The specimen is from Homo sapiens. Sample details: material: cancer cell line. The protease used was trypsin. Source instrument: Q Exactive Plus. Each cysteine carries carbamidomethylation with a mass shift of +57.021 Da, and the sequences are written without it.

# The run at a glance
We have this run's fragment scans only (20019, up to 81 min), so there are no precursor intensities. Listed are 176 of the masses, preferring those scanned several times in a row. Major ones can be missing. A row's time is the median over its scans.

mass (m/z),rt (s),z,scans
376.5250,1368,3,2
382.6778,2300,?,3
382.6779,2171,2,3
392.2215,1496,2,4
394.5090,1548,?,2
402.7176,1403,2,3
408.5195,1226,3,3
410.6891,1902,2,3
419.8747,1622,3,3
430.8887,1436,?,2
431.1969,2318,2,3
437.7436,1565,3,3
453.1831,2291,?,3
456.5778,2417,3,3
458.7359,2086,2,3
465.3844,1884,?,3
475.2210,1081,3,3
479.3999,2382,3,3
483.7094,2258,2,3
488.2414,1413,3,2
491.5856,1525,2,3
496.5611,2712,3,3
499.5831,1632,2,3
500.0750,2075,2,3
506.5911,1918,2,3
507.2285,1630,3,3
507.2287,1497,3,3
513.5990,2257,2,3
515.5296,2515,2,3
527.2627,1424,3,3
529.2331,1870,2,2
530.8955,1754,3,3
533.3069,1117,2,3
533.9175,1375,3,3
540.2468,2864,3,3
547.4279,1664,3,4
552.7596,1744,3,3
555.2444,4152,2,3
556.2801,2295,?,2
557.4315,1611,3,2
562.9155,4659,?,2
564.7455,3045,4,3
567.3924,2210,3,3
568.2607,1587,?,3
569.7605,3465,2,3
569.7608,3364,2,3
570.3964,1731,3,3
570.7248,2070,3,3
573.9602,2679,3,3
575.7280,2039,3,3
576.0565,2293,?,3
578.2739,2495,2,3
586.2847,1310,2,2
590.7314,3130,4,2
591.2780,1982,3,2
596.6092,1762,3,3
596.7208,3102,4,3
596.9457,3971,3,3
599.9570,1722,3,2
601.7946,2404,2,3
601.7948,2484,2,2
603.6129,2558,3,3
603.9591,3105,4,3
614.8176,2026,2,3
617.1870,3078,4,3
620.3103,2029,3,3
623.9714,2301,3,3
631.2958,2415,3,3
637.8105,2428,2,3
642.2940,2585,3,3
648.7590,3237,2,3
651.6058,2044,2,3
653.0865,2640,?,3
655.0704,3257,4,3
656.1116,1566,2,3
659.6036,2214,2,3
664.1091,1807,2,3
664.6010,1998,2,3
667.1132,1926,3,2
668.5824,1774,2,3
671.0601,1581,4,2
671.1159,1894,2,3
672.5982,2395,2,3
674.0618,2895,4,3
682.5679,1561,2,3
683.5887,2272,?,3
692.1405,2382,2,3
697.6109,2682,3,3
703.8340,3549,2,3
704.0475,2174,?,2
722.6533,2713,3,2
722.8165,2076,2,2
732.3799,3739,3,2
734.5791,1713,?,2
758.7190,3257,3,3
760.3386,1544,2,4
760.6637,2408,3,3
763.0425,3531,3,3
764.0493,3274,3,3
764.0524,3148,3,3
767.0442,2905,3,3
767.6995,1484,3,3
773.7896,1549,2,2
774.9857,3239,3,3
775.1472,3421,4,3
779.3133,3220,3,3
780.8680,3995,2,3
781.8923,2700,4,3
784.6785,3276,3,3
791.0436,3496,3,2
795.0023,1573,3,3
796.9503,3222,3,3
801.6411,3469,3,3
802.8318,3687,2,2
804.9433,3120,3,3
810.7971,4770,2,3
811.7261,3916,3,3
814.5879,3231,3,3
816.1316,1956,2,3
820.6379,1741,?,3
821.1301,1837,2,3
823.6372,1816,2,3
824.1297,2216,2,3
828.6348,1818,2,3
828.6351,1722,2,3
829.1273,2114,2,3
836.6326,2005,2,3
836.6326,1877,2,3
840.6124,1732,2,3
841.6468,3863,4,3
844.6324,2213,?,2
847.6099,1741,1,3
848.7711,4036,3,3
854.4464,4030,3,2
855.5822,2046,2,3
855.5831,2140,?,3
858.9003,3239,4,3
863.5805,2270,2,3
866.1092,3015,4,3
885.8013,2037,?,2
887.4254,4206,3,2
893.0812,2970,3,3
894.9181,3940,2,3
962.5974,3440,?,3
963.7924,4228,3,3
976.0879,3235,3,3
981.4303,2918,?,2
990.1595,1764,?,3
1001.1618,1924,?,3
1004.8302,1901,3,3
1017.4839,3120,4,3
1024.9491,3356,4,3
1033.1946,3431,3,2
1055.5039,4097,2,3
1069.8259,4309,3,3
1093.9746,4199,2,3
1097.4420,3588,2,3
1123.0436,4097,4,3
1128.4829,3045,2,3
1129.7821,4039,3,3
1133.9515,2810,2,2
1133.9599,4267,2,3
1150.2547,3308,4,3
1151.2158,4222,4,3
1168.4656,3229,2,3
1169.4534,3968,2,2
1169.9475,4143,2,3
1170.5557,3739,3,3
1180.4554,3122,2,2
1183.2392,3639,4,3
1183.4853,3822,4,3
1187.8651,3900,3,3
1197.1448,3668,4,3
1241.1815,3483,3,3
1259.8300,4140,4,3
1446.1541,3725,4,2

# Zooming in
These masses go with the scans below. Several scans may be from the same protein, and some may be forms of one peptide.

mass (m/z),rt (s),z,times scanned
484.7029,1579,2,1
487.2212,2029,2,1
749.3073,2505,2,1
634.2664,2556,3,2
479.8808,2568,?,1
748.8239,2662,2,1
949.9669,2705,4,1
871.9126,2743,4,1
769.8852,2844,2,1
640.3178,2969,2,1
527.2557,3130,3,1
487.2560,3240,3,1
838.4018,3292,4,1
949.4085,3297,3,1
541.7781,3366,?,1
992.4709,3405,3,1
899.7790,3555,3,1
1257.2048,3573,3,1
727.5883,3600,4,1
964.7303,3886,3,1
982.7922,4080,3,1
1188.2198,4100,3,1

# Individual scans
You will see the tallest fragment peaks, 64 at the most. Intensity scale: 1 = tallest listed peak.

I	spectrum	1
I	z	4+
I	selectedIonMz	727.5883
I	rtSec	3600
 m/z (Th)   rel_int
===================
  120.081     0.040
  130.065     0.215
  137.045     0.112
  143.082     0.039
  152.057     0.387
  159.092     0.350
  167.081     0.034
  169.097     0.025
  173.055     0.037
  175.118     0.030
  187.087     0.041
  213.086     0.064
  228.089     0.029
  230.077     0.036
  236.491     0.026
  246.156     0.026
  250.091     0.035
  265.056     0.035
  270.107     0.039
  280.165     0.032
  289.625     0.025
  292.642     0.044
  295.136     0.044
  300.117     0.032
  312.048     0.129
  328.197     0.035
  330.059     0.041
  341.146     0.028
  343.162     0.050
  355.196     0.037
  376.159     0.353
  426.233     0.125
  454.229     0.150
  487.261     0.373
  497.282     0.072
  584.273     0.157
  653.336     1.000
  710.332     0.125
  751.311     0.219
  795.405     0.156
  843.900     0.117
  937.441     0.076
Peak annotations:
y_1 +R	175.118
y_2 +A	246.156
y_5 +PGS	487.261
y_7 +PS[Phospho]	751.311
y_7++	376.159
b_4	341.146
b_5 +L	454.229
b_17++	843.900
y_7-H3PO4	653.336
y_9-H3PO4	795.405
a_5	426.233
internal-AA	143.082
internal-AP	169.097
internal-PD	213.086
internal-PS[Phospho]	265.056
internal-GPD	270.107
imm. W	159.092
Sequence: AGPDLPSLPSHALEDEGWAAAAPS[Phospho]PGSAR 0.90

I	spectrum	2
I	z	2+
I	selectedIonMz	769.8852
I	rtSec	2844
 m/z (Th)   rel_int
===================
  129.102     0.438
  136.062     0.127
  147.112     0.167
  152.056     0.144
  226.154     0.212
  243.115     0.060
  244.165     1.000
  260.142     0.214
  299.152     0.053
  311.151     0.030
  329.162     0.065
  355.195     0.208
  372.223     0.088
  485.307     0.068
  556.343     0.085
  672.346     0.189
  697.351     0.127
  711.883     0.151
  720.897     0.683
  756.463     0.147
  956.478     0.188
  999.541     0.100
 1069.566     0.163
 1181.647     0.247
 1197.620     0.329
Peak annotations:
y_1 +K	147.112
y_2 +P	244.165
y_3 +Q	372.223
y_4 +L	485.307
y_5 +A	556.343
y_7 +SL	756.463
y_9 +QD	999.541
b_2 +KM	260.142
y_1-H2O	129.102
y_2-H2O	226.154
y_3-NH3	355.195
y_11-H3PO4	1181.647
b_2-NH3	243.115
b_3-H3PO4	329.162
b_9-H3PO4	956.478
b_10-H3PO4	1069.566
b_11-H3PO4	1197.620
p-H3PO4++	720.897
Sequence: KMS[Phospho]IQDSLALQPK 0.99

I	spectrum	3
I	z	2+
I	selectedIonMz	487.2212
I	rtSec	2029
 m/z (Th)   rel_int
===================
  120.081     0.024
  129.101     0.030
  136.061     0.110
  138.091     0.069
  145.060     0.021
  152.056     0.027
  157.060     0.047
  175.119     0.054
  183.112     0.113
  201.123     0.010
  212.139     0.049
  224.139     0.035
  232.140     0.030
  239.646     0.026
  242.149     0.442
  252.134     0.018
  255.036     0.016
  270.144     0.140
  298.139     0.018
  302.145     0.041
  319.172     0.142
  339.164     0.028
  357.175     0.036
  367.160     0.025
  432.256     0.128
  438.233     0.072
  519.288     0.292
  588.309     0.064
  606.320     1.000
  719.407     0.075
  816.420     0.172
Peak annotations:
y_1 +R	175.119
y_2 +G	232.140
y_3 +S	319.172
y_4 +I	432.256
y_5 +S	519.288
y_6 +S	606.320
y_7 +I	719.407
b_2 +SS[Phospho]	255.036
y_3-NH3	302.145
y_6-H2O	588.309
b_2-H3PO4	157.060
b_3-H3PO4	270.144
b_4-H3PO4	357.175
p-H3PO4++	438.233
internal-SG	145.060
internal-IS-H2O	183.112
internal-IS	201.123
Sequence: SS[Phospho]ISSISGR 0.65; alternatively S[Phospho]SISSISGR 0.35
Positional isomers that this scan does not fully resolve.

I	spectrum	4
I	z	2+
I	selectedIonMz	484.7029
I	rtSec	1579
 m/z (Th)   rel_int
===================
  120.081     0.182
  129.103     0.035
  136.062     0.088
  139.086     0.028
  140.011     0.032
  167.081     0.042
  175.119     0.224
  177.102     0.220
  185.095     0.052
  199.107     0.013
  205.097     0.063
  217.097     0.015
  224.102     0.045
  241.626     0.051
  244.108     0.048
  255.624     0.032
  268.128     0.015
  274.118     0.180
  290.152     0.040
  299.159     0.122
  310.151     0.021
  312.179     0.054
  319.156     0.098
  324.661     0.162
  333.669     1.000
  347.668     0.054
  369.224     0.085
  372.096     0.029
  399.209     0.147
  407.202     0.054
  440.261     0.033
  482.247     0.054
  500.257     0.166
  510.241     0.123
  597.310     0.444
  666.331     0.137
Peak annotations:
y_1 +R	175.119
y_2 +H	312.179
y_3 +S	399.209
y_4 +T	500.257
y_5 +P	597.310
y_5++	299.159
b_2 +GF	205.097
b_3 +S[Phospho]	372.096
y_4-H2O	482.247
y_4-H2O++	241.626
y_5-H2O++	290.152
y_6-H3PO4	666.331
y_6-H3PO4++	333.669
y_7-H3PO4++	407.202
b_3-H3PO4	274.118
a_2	177.102
internal-PT	199.107
imm. F	120.081
Sequence: GFS[Phospho]PTSHR 0.99

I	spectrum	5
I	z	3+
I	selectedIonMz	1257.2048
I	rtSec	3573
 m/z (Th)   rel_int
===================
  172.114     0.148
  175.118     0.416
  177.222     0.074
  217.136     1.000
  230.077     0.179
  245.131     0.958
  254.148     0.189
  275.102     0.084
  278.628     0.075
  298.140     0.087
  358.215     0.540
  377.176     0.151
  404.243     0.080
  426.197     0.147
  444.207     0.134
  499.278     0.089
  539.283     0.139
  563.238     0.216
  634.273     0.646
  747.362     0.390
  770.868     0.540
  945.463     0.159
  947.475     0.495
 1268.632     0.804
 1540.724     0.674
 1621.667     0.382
Peak annotations:
y_1 +R	175.118
y_3 +SD	377.176
y_5 +GE	563.238
y_6 +A	634.273
y_7 +L	747.362
y_9 +SL	947.475
y_12 +PSH	1268.632
y_15 +GTN	1540.724
y_15++	770.868
y_18++ +SYV	945.463
b_2 +ML	245.131
b_3 +L	358.215
a_2	217.136
Sequence: MLLASTSSCAS[Phospho]DDFDQASYVGTNPSHSLLAGESDR 0.20; alternatively MLLASTS[Phospho]SCASDDFDQASYVGTNPSHSLLAGESDR 0.20; alternatively MLLASTSS[Phospho]CASDDFDQASYVGTNPSHSLLAGESDR 0.20; alternatively MLLAS[Phospho]TSSCASDDFDQASYVGTNPSHSLLAGESDR 0.15; alternatively something else 0.25
Positional isomers that this scan does not fully resolve.

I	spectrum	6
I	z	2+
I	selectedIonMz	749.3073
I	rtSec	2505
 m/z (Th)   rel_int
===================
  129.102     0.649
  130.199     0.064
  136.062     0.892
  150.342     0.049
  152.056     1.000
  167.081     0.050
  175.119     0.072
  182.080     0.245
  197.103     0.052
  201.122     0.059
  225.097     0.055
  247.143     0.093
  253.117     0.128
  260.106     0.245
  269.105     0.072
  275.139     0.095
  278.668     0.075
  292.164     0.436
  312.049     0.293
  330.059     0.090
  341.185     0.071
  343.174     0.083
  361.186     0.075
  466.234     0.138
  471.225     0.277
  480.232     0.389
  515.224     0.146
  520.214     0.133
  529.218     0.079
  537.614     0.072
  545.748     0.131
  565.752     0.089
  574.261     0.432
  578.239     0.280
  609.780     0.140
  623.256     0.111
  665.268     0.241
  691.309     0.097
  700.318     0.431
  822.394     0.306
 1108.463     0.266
Peak annotations:
y_1 +Y	182.080
y_2 +A	253.117
y_5 +HMG	578.239
y_6 +S	665.268
b_2 +KY	292.164
b_9++	529.218
b_11++ +MG	623.256
y_11-H3PO4	1108.463
b_2-NH3	275.139
b_3-H2O	361.186
b_8-H3PO4	822.394
b_9-H3PO4++	480.232
b_9-H2O++	520.214
b_10-H3PO4++	545.748
b_11-H3PO4++	574.261
b_12-H3PO4++	609.780
p-H3PO4++	700.318
internal-SH-CO	197.103
internal-SL	201.122
internal-SH	225.097
internal-MGA	260.106
internal-HM	269.105
Sequence: KYSSS[Phospho]SLSHMGAY 0.40; alternatively KYSSSS[Phospho]LSHMGAY 0.30; alternatively KYS[Phospho]SSSLSHMGAY 0.20; alternatively KYSS[Phospho]SSLSHMGAY 0.10
Positional isomers that this scan does not fully resolve.

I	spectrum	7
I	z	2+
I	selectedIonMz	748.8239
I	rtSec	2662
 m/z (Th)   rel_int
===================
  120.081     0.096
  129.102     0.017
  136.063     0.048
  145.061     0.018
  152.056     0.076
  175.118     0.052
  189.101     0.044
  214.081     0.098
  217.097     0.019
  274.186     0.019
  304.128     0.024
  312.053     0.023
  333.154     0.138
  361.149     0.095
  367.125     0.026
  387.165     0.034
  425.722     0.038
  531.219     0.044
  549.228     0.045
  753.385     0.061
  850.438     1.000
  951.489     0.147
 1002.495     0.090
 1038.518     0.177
Peak annotations:
y_1 +R	175.118
y_2 +V	274.186
y_7	753.385
y_8 +P	850.438
y_8++	425.722
y_9 +T	951.489
y_10 +S	1038.518
b_2 +SG	145.061
b_3 +S[Phospho]	312.053
b_3-H3PO4	214.081
b_4-H3PO4	361.149
b_6-H3PO4	549.228
imm. F	120.081
Sequence: SGS[Phospho]FSTPGSATYVR 0.85; alternatively S[Phospho]GSFSTPGSATYVR 0.15
Positional isomers that this scan does not fully resolve.

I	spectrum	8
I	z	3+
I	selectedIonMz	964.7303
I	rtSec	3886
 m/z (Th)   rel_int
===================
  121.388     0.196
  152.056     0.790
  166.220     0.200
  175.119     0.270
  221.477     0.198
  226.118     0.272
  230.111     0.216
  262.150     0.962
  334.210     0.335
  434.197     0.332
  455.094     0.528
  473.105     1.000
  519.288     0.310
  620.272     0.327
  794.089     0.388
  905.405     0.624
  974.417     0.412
Peak annotations:
y_1 +R	175.119
y_2 +S	262.150
y_4 +GD	434.197
y_5 +W	620.272
y_8 +PTS	905.405
b_2 +TQ	230.111
y_9-H3PO4	974.417
internal-PQ	226.118
Sequence: TQT[Phospho]PQLHFLDTDDEVS[Phospho]PTSWGDSR 0.80; alternatively TQTPQLHFLDT[Phospho]DDEVS[Phospho]PTSWGDSR 0.05
Positional isomers that this scan does not fully resolve.

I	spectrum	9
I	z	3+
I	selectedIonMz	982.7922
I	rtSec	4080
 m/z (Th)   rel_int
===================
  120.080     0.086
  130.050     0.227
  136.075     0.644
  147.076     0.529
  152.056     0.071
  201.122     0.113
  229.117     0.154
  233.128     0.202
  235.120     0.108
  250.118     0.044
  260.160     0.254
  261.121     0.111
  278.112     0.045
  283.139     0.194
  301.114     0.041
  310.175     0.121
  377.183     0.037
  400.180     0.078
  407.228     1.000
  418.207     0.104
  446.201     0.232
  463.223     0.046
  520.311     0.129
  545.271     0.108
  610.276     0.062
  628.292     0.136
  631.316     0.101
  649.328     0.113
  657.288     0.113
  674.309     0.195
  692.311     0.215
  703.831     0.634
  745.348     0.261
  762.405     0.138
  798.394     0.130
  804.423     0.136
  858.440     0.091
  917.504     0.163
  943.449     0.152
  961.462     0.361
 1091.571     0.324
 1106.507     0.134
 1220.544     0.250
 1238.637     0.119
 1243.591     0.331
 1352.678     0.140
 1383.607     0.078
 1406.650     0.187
Peak annotations:
y_2 +YK	310.175
y_3 +P	407.228
y_4 +L	520.311
b_2 +DL	229.117
b_4 +PH	463.223
b_6 +SV	649.328
b_7 +I	762.405
b_10 +DND	1106.507
b_11 +N	1220.544
b_12 +Y	1383.607
b_12++	692.311
y_2-NH3++	147.076
y_8-H3PO4	804.423
y_9-H3PO4	917.504
y_11-H3PO4	1091.571
y_12-H3PO4	1238.637
y_13-H3PO4	1352.678
b_6-H2O	631.316
a_2	201.122
internal-PY-CO	233.128
internal-PH	235.120
internal-NY-CO	250.118
internal-PY	261.121
internal-NY	278.112
imm. F	120.080
imm. Y	136.075
Sequence: DLPHSVIDNDNYLNFSSLSS[Phospho]GALPYK 0.50; alternatively DLPHSVIDNDNYLNFSSLS[Phospho]SGALPYK 0.45
Positional isomers that this scan does not fully resolve.

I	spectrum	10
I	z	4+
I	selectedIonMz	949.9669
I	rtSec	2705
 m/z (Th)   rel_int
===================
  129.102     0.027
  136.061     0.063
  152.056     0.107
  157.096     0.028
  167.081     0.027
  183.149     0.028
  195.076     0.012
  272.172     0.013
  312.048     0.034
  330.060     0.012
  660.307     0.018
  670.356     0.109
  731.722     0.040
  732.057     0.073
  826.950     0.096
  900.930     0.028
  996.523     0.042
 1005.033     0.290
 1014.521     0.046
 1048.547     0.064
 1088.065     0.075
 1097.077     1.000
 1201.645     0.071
Peak annotations:
y_2 +PR	272.172
y_16++	826.950
y_20++	1005.033
y_20+++	670.356
y_21++ +S	1048.547
y_22++ +P	1097.077
y_22+++	731.722
y_20-NH3++	996.523
y_22-H2O++	1088.065
b_6-H3PO4	660.307
y_22+++ iso1	732.057
Sequence: IAKT[Phospho]PS[Phospho]PPEEPSPLPSPTASPNHTLAPASPAPARPR 0.30; alternatively IAKT[Phospho]PSPPEEPS[Phospho]PLPSPTASPNHTLAPASPAPARPR 0.15; alternatively IAKTPS[Phospho]PPEEPS[Phospho]PLPSPTASPNHTLAPASPAPARPR 0.10; alternatively something else 0.45
Positional isomers that this scan does not fully resolve.

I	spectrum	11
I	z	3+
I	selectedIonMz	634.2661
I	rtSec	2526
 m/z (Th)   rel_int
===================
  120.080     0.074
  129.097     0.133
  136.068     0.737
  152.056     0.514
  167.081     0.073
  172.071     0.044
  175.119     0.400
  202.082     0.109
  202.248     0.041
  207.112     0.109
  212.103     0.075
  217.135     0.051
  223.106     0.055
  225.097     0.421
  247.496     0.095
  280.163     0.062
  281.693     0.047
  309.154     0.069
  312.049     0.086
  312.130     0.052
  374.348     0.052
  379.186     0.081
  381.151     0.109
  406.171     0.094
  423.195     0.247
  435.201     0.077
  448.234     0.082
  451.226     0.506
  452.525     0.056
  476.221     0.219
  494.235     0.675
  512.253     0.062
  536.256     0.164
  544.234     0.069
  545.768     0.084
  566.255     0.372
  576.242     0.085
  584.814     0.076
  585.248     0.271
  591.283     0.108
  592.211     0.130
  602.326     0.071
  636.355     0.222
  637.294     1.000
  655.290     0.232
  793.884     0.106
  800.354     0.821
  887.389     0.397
Peak annotations:
y_1 +R	175.119
y_3 +FE	451.226
y_4 +D	566.255
y_5 +A	637.294
y_6 +Y	800.354
y_7 +S	887.389
y_11++	655.290
b_2 +SH	225.097
b_3 +S	312.130
b_5 +S[Phospho]L	592.211
b_4-H3PO4	381.151
b_5-H3PO4	494.235
b_6-H3PO4	591.283
internal-NS	202.082
internal-PN	212.103
internal-PPN	309.154
internal-PPNN	423.195
internal-PNNSY	576.242
imm. F	120.080
Sequence: SHSS[Phospho]LPPNNSYADFER 0.85; alternatively SHS[Phospho]SLPPNNSYADFER 0.15
Positional isomers that this scan does not fully resolve.

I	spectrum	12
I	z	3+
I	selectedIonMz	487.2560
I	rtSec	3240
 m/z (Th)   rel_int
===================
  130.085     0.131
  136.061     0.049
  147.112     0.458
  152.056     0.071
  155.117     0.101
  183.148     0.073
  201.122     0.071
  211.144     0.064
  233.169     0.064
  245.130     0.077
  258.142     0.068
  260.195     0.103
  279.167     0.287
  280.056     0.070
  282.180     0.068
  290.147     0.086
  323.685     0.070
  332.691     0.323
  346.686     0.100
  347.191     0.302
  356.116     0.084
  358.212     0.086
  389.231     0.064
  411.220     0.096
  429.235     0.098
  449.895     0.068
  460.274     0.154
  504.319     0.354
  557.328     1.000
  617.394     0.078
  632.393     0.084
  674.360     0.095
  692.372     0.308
Peak annotations:
y_1 +K	147.112
y_3 +AE	347.191
y_4 +L	460.274
y_5 +P	557.328
y_5++	279.167
b_2 +SL	201.122
y_1-NH3	130.085
y_2-H2O	258.142
b_6-H3PO4++	290.147
b_7-H3PO4	692.372
b_7-H3PO4++	346.686
internal-LP-CO	183.148
internal-LP	211.144
internal-PLA	282.180
internal-PLAE	411.220
Sequence: SLTAHS[Phospho]LLPLAEK 0.60; alternatively SLT[Phospho]AHSLLPLAEK 0.30; alternatively S[Phospho]LTAHSLLPLAEK 0.10
Positional isomers that this scan does not fully resolve.

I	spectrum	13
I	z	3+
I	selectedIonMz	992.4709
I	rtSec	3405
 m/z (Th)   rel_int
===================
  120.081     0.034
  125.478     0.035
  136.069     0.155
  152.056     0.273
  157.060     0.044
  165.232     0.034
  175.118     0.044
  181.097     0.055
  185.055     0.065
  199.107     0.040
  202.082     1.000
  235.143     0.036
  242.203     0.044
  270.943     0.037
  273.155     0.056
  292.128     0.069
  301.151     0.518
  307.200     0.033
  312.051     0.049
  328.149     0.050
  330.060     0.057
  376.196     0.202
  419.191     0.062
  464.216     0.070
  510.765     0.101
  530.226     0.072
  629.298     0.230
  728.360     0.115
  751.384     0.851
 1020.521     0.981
Peak annotations:
y_1 +R	175.118
y_7	751.384
y_7++	376.196
y_10 +PTA	1020.521
y_10++	510.765
b_2 +SN	202.082
b_3 +V	301.151
b_4 +Y	464.216
b_2-NH3	185.055
a_3	273.155
internal-PT-H2O	181.097
internal-PT	199.107
internal-YQ	292.128
Sequence: SNVYQPT[Phospho]EMAVVLN[Deamidated]GGTIPTAPPSHTGR 0.50; alternatively something else 0.50

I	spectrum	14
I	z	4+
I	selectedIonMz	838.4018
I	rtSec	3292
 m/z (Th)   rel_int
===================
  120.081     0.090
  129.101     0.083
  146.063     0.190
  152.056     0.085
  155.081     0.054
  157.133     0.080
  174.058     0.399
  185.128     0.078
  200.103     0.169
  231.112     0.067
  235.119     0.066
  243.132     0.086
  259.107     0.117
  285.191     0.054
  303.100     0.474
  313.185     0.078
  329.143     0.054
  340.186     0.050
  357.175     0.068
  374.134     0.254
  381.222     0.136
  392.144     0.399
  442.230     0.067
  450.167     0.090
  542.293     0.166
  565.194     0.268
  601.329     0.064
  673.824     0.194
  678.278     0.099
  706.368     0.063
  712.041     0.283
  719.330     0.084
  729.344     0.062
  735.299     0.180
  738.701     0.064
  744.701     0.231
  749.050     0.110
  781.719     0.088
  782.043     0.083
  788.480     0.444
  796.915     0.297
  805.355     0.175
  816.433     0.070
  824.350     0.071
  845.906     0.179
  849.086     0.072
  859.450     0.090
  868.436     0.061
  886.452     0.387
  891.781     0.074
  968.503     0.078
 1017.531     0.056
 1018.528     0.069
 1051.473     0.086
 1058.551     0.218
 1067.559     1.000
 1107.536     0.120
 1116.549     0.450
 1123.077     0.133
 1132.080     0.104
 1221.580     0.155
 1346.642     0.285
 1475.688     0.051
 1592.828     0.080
Peak annotations:
y_3 +PHK	381.222
y_7	886.452
y_14++	719.330
y_17++ +PGV	845.906
y_22++	1116.549
y_22+++	744.701
y_25+++ +ALE	849.086
y_27+++ +GA	891.781
b_1 +[Acetyl]-M	174.058
b_2 +E	303.100
b_3 +F	450.167
b_4 +D	565.194
b_5 +L	678.278
b_6 +G	735.299
y_1-H2O	129.101
y_7-H3PO4	788.480
y_7-H2O	868.436
y_17-H3PO4	1592.828
y_17-H3PO4++	796.915
y_20-H3PO4++	968.503
y_22-H3PO4++	1067.559
y_22-H2O++	1107.536
y_23-H3PO4++	1132.080
a_1	146.063
internal-PG	155.081
internal-AL-CO	157.133
internal-AL	185.128
internal-GAA	200.103
internal-PH	235.119
internal-LE	243.132
internal-LGAA	313.185
internal-LEP	340.186
internal-DLGA	357.175
internal-EFD-H2O	374.134
internal-EFD	392.144
internal-PTSQK	542.293
imm. F	120.081
Sequence: [Acetyl]-MEFDLGAALEPTSQKPGVGAGHGGDPKLS[Phospho]PHK 0.90

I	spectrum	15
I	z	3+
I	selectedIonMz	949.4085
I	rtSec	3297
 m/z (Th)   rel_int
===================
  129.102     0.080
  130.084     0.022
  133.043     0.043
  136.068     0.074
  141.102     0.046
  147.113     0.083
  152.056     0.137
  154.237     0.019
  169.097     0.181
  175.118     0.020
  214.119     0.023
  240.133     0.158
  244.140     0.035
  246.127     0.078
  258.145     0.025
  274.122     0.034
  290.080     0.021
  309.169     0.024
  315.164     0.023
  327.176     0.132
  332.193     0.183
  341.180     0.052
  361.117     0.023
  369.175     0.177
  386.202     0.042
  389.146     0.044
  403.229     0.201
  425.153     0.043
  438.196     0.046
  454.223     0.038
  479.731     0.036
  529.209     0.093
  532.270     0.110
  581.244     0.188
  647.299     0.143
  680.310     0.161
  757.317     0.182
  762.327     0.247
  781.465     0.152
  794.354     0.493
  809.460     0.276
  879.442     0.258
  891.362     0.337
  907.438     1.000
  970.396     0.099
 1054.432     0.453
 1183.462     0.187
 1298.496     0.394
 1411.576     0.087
Peak annotations:
y_1 +K	147.113
y_3 +GQ	332.193
y_4 +A	403.229
y_5 +E	532.270
y_6 +D	647.299
y_7 +D	762.327
y_8 +E	891.362
y_9 +Y	1054.432
y_10 +E	1183.462
y_11 +D	1298.496
y_12 +L	1411.576
y_17++	970.396
b_2 +RS	244.140
b_3 +T[Phospho]	425.153
b_5 +GV	581.244
b_6 +V	680.310
b_7 +N	794.354
b_8 +I	907.438
b_8++	454.223
y_1-H2O	129.102
y_1-NH3	130.084
y_2-NH3	258.145
y_3-NH3	315.164
y_4-NH3	386.202
b_3-H3PO4	327.176
b_8-H3PO4	809.460
a_8	879.442
internal-PA-CO	141.102
internal-PA	169.097
internal-VN	214.119
internal-PAA	240.133
internal-CL-CO	246.127
internal-CL	274.122
internal-EC	290.080
internal-AEC	361.117
internal-PAAE	369.175
internal-CLD	389.146
internal-PAAEC	529.209
imm. C(cam)	133.043
Sequence: RST[Phospho]GVVNIPAAECLDEYEDDEAGQK 0.65; alternatively RS[Phospho]TGVVNIPAAECLDEYEDDEAGQK 0.35
Positional isomers that this scan does not fully resolve.

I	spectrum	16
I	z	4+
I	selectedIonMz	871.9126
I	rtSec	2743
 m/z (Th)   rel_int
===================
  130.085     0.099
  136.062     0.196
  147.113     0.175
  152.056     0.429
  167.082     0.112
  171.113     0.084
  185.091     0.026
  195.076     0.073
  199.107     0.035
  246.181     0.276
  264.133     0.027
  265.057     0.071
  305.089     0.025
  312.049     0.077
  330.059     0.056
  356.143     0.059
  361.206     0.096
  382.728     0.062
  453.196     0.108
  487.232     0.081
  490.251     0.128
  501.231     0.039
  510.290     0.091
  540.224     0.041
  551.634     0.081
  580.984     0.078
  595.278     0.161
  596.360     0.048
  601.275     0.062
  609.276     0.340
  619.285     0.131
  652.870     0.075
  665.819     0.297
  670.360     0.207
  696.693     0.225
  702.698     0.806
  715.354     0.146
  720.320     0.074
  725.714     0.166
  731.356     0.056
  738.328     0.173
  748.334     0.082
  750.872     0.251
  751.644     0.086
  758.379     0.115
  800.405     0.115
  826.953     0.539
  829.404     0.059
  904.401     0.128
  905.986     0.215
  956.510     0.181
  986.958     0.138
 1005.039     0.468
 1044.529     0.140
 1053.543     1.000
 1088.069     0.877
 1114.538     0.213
Peak annotations:
y_5	596.360
y_7++ +PA	382.728
y_10++ +PAS	510.290
y_13++ +TLA	652.870
y_16++ +PNH	826.953
y_16+++	551.634
y_18++ +AS	905.986
y_19++ +T	956.510
y_20++ +P	1005.039
y_20+++	670.360
y_22+++ +PS[Phospho]	758.379
b_2 +TP	199.107
b_7	738.328
y_22-H3PO4++	1088.069
b_7-H2O	720.320
b_9-H3PO4	904.401
b_11-H3PO4	1114.538
a_2	171.113
internal-PEE	356.143
internal-PPEE	453.196
Sequence: TPSPPEEPS[Phospho]PLPS[Phospho]PTASPNHTLAPASPAPARPR 0.80; alternatively TPS[Phospho]PPEEPSPLPS[Phospho]PTASPNHTLAPASPAPARPR 0.05
Positional isomers that this scan does not fully resolve.

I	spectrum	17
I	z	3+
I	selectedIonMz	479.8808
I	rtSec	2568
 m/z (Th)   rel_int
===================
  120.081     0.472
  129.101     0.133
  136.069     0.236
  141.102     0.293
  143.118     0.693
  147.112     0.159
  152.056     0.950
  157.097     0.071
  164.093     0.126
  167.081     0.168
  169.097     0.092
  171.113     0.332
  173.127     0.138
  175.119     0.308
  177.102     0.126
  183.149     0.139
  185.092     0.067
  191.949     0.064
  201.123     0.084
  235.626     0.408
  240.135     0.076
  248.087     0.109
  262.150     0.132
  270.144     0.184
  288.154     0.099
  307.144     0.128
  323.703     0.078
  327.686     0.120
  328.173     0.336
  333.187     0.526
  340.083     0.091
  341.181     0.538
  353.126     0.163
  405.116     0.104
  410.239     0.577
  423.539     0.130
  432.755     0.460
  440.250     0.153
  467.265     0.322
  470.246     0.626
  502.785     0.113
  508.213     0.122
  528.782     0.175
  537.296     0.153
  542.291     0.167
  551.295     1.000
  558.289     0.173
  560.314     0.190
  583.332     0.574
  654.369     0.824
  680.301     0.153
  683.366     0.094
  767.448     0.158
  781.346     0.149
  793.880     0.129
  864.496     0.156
Peak annotations:
y_1 +R	175.119
y_2 +S	262.150
y_3 +A	333.187
y_4 +H	470.246
y_4++	235.626
y_5 +L	583.332
y_6 +A	654.369
y_6++	327.686
y_7 +L	767.448
y_8 +P	864.496
y_8++	432.755
b_2 +AP	169.097
y_9-H3PO4++	467.265
y_10-H3PO4++	502.785
a_2	141.102
Sequence: APS[Phospho]AS[Phospho]PLALHASR 0.99

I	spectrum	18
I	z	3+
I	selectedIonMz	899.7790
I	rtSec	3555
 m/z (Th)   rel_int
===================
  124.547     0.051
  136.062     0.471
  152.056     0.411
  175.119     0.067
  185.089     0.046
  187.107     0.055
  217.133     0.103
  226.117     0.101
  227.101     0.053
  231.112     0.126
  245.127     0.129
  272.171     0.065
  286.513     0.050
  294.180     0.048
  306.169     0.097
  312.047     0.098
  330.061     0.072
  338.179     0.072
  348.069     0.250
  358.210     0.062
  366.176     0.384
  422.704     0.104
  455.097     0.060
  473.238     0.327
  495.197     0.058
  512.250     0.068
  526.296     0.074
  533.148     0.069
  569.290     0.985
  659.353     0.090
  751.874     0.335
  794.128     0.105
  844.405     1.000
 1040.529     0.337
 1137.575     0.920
Peak annotations: none
Sequence: unidentified

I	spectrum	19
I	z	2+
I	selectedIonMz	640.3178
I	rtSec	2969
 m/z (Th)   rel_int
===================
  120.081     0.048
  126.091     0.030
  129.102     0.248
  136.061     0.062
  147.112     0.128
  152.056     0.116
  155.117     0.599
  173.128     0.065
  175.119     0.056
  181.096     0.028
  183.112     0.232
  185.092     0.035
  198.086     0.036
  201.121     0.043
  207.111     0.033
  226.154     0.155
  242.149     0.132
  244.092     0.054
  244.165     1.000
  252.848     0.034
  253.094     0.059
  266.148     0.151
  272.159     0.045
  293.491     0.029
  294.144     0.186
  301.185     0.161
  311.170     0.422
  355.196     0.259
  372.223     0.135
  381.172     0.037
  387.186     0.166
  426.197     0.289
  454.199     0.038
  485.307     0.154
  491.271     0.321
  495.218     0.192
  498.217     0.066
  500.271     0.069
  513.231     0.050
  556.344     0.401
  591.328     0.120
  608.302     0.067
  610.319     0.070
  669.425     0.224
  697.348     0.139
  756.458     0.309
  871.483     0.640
Relative to scan 2, this peptide measures about 259.13 Da lighter. Shared peaks include that scan's y_1, y_2, y_3, y_4, y_5 and y_7.
Peak annotations:
y_1 +K	147.112
y_2 +P	244.165
y_3 +Q	372.223
y_4 +L	485.307
y_5 +A	556.344
y_6 +L	669.425
y_7 +S	756.458
y_8 +D	871.483
y_9++ +Q	500.271
y_1-H2O	129.102
y_2-H2O	226.154
y_3-NH3	355.196
y_9-H2O++	491.271
b_2-H3PO4	183.112
b_3-H3PO4	311.170
b_4-H3PO4	426.197
b_5-H3PO4	513.231
b_7-H3PO4	697.348
a_2	253.094
p-H3PO4++	591.328
internal-SL-CO	173.128
internal-SL	201.121
internal-IQ	242.149
internal-QD	244.092
internal-SLA	272.159
internal-DSLA	387.186
Sequence: S[Phospho]IQDSLALQPK 0.99

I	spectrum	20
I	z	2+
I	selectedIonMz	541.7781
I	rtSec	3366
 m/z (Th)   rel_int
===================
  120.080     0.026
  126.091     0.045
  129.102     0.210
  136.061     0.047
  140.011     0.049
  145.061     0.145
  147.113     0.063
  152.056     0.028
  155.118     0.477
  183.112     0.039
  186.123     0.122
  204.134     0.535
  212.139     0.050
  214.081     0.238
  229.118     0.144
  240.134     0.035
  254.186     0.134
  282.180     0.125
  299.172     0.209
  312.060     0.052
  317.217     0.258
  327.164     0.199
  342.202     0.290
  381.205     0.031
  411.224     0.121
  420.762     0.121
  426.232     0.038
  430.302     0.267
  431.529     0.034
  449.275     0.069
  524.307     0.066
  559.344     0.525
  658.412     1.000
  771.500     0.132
Peak annotations:
y_1 +K	147.113
y_2 +G	204.134
y_3 +L	317.217
y_4 +I	430.302
y_6 +DI	658.412
y_7 +L	771.500
b_2 +SG	145.061
b_3 +S[Phospho]	312.060
y_1-H2O	129.102
y_2-H2O	186.123
y_8-H3PO4++	420.762
y_9-H3PO4++	449.275
b_3-H3PO4	214.081
b_4-H3PO4	327.164
internal-LD	229.118
internal-LDI	342.202
Sequence: SGS[Phospho]LDIILGK 0.45; alternatively SGLS[Phospho]DIILGK 0.25; alternatively something else 0.30
The order of two neighbouring residues is in doubt.

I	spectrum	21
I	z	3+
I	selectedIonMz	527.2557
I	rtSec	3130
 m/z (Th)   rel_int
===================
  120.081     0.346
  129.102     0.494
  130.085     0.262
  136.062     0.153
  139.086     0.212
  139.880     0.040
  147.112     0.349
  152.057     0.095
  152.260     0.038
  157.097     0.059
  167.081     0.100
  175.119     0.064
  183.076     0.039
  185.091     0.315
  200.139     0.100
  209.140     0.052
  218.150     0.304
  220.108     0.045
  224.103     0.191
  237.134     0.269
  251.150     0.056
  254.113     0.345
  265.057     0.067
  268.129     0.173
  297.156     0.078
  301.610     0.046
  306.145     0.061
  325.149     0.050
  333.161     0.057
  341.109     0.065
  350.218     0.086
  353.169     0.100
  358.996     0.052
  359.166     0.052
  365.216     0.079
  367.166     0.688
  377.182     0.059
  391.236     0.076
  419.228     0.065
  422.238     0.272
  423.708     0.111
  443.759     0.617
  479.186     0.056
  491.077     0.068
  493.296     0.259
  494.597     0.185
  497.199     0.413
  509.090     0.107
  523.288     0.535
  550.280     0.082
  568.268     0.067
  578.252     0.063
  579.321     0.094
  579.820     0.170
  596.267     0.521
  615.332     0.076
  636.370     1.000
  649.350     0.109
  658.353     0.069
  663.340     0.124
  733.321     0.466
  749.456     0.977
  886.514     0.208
Peak annotations:
y_1 +K	147.112
y_2 +A	218.150
y_3 +F	365.216
y_4 +G	422.238
y_5 +T	523.288
y_6 +L	636.370
y_7 +I	749.456
y_8 +H	886.514
y_8++	443.759
y_9++ +V	493.296
y_11++ +GD	579.321
y_13++ +SA	658.353
b_2 +S[Phospho]P	265.057
y_1-H2O	129.102
y_1-NH3	130.085
y_2-H2O	200.139
y_13-H2O++	649.350
b_2-H3PO4	167.081
b_3-H3PO4	254.113
b_4-H3PO4	325.149
b_6-H3PO4	497.199
b_7-H3PO4	596.267
b_8-H3PO4	733.321
b_8-H3PO4++	367.166
b_9-H3PO4++	423.708
p-H3PO4+++	494.597
internal-PS-CO	157.097
internal-PS	185.091
internal-VH-CO	209.140
internal-VH	237.134
internal-HI	251.150
internal-TGF	306.145
internal-VHI	350.218
internal-TGFA	377.182
internal-LTGF	419.228
imm. F	120.081
Sequence: S[Phospho]PSAGDVHILTGFAK 0.90; alternatively SPS[Phospho]AGDVHILTGFAK 0.05
Positional isomers that this scan does not fully resolve.

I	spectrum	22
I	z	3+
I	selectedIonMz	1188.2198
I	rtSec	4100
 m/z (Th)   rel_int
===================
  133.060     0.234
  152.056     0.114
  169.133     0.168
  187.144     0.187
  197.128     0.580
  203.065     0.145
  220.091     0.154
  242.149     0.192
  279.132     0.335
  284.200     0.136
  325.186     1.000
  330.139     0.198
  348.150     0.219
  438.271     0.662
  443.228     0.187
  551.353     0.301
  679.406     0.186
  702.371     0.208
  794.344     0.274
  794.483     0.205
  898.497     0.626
Peak annotations:
y_1 +N	133.060
y_2 +S	220.091
y_3 +Q	348.150
y_6 +QLL	702.371
y_8 +PV	898.497
y_2-NH3	203.065
y_3-H2O	330.139
y_4-H2O	443.228
b_2-H2O	197.128
a_2	187.144
internal-QL	242.149
internal-PVQ	325.186
internal-PVQL	438.271
internal-PVQLL	551.353
internal-PVQLLQ	679.406
Sequence: TLENPVLAS[Phospho]PPKEDEDGASEENYVPVQLLQSN 0.40; alternatively T[Phospho]LENPVLASPPKEDEDGASEENYVPVQLLQSN 0.15; alternatively TLENPVLASPPKEDEDGAS[Phospho]EENYVPVQLLQSN 0.05; alternatively something else 0.40
Positional isomers that this scan does not fully resolve.

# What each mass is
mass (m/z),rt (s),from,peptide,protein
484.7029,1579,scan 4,GFS[Phospho]PTSHR,GTF3C2
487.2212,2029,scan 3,SS[Phospho]ISSISGR (site uncertain),PHLDB2
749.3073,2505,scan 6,KYSSS[Phospho]SLSHMGAY (site uncertain),PHLDB2
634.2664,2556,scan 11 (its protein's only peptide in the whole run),SHSS[Phospho]LPPNNSYADFER (site uncertain),DAPK3 (rests on one peptide)
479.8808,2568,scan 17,APS[Phospho]AS[Phospho]PLALHASR,MICALL1
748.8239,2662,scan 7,SGS[Phospho]FSTPGSATYVR (site uncertain),SIPA1L3
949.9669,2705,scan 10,IAKT[Phospho]PS[Phospho]PPEEPSPLPSPTASPNHTLAPASPAPARPR (only a guess),"AMPH, if the peptide is right"
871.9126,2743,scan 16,TPSPPEEPS[Phospho]PLPS[Phospho]PTASPNHTLAPASPAPARPR (site uncertain),AMPH
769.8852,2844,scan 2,KMS[Phospho]IQDSLALQPK,PHLDB2
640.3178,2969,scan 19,S[Phospho]IQDSLALQPK,PHLDB2
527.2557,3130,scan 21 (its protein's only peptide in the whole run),S[Phospho]PSAGDVHILTGFAK (site uncertain),INPP5F (rests on one peptide)
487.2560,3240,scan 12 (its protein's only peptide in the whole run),SLTAHS[Phospho]LLPLAEK (site uncertain),IQGAP3 (rests on one peptide)
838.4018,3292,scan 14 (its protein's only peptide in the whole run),[Acetyl]-MEFDLGAALEPTSQKPGVGAGHGGDPKLS[Phospho]PHK,IMUP (rests on one peptide)
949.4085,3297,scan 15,RST[Phospho]GVVNIPAAECLDEYEDDEAGQK (site uncertain),PAWR
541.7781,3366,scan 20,SGS[Phospho]LDIILGK (only a guess),-
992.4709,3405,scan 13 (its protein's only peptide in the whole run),SNVYQPT[Phospho]EMAVVLN[Deamidated]GGTIPTAPPSHTGR (uncertain),"GPRC5B, if the peptide is right (rests on one peptide)"
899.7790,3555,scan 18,unassigned,-
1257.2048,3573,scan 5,MLLASTSSCAS[Phospho]DDFDQASYVGTNPSHSLLAGESDR (only a guess),"PHLDB2, if the peptide is right"
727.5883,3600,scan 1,AGPDLPSLPSHALEDEGWAAAAPS[Phospho]PGSAR,CDC42EP4
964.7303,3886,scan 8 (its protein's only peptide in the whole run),TQT[Phospho]PQLHFLDTDDEVS[Phospho]PTSWGDSR (site uncertain),SMG6 (rests on one peptide)
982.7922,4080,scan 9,DLPHSVIDNDNYLNFSSLSS[Phospho]GALPYK (site uncertain),PHLDB2
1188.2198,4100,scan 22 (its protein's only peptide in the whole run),TLENPVLAS[Phospho]PPKEDEDGASEENYVPVQLLQSN (only a guess),"TRPV2, if the peptide is right (rests on one peptide)"

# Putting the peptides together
- Scans 2, 3, 6, 9 and 19: 5 peptides of Pleckstrin homology-like domain family B member 2 (PHLDB2, Q86SQ0). These scans cover residues 210-222, 240-252, 290-315 and 414-422 of its 1253 residues. Scan 5 may belong here too.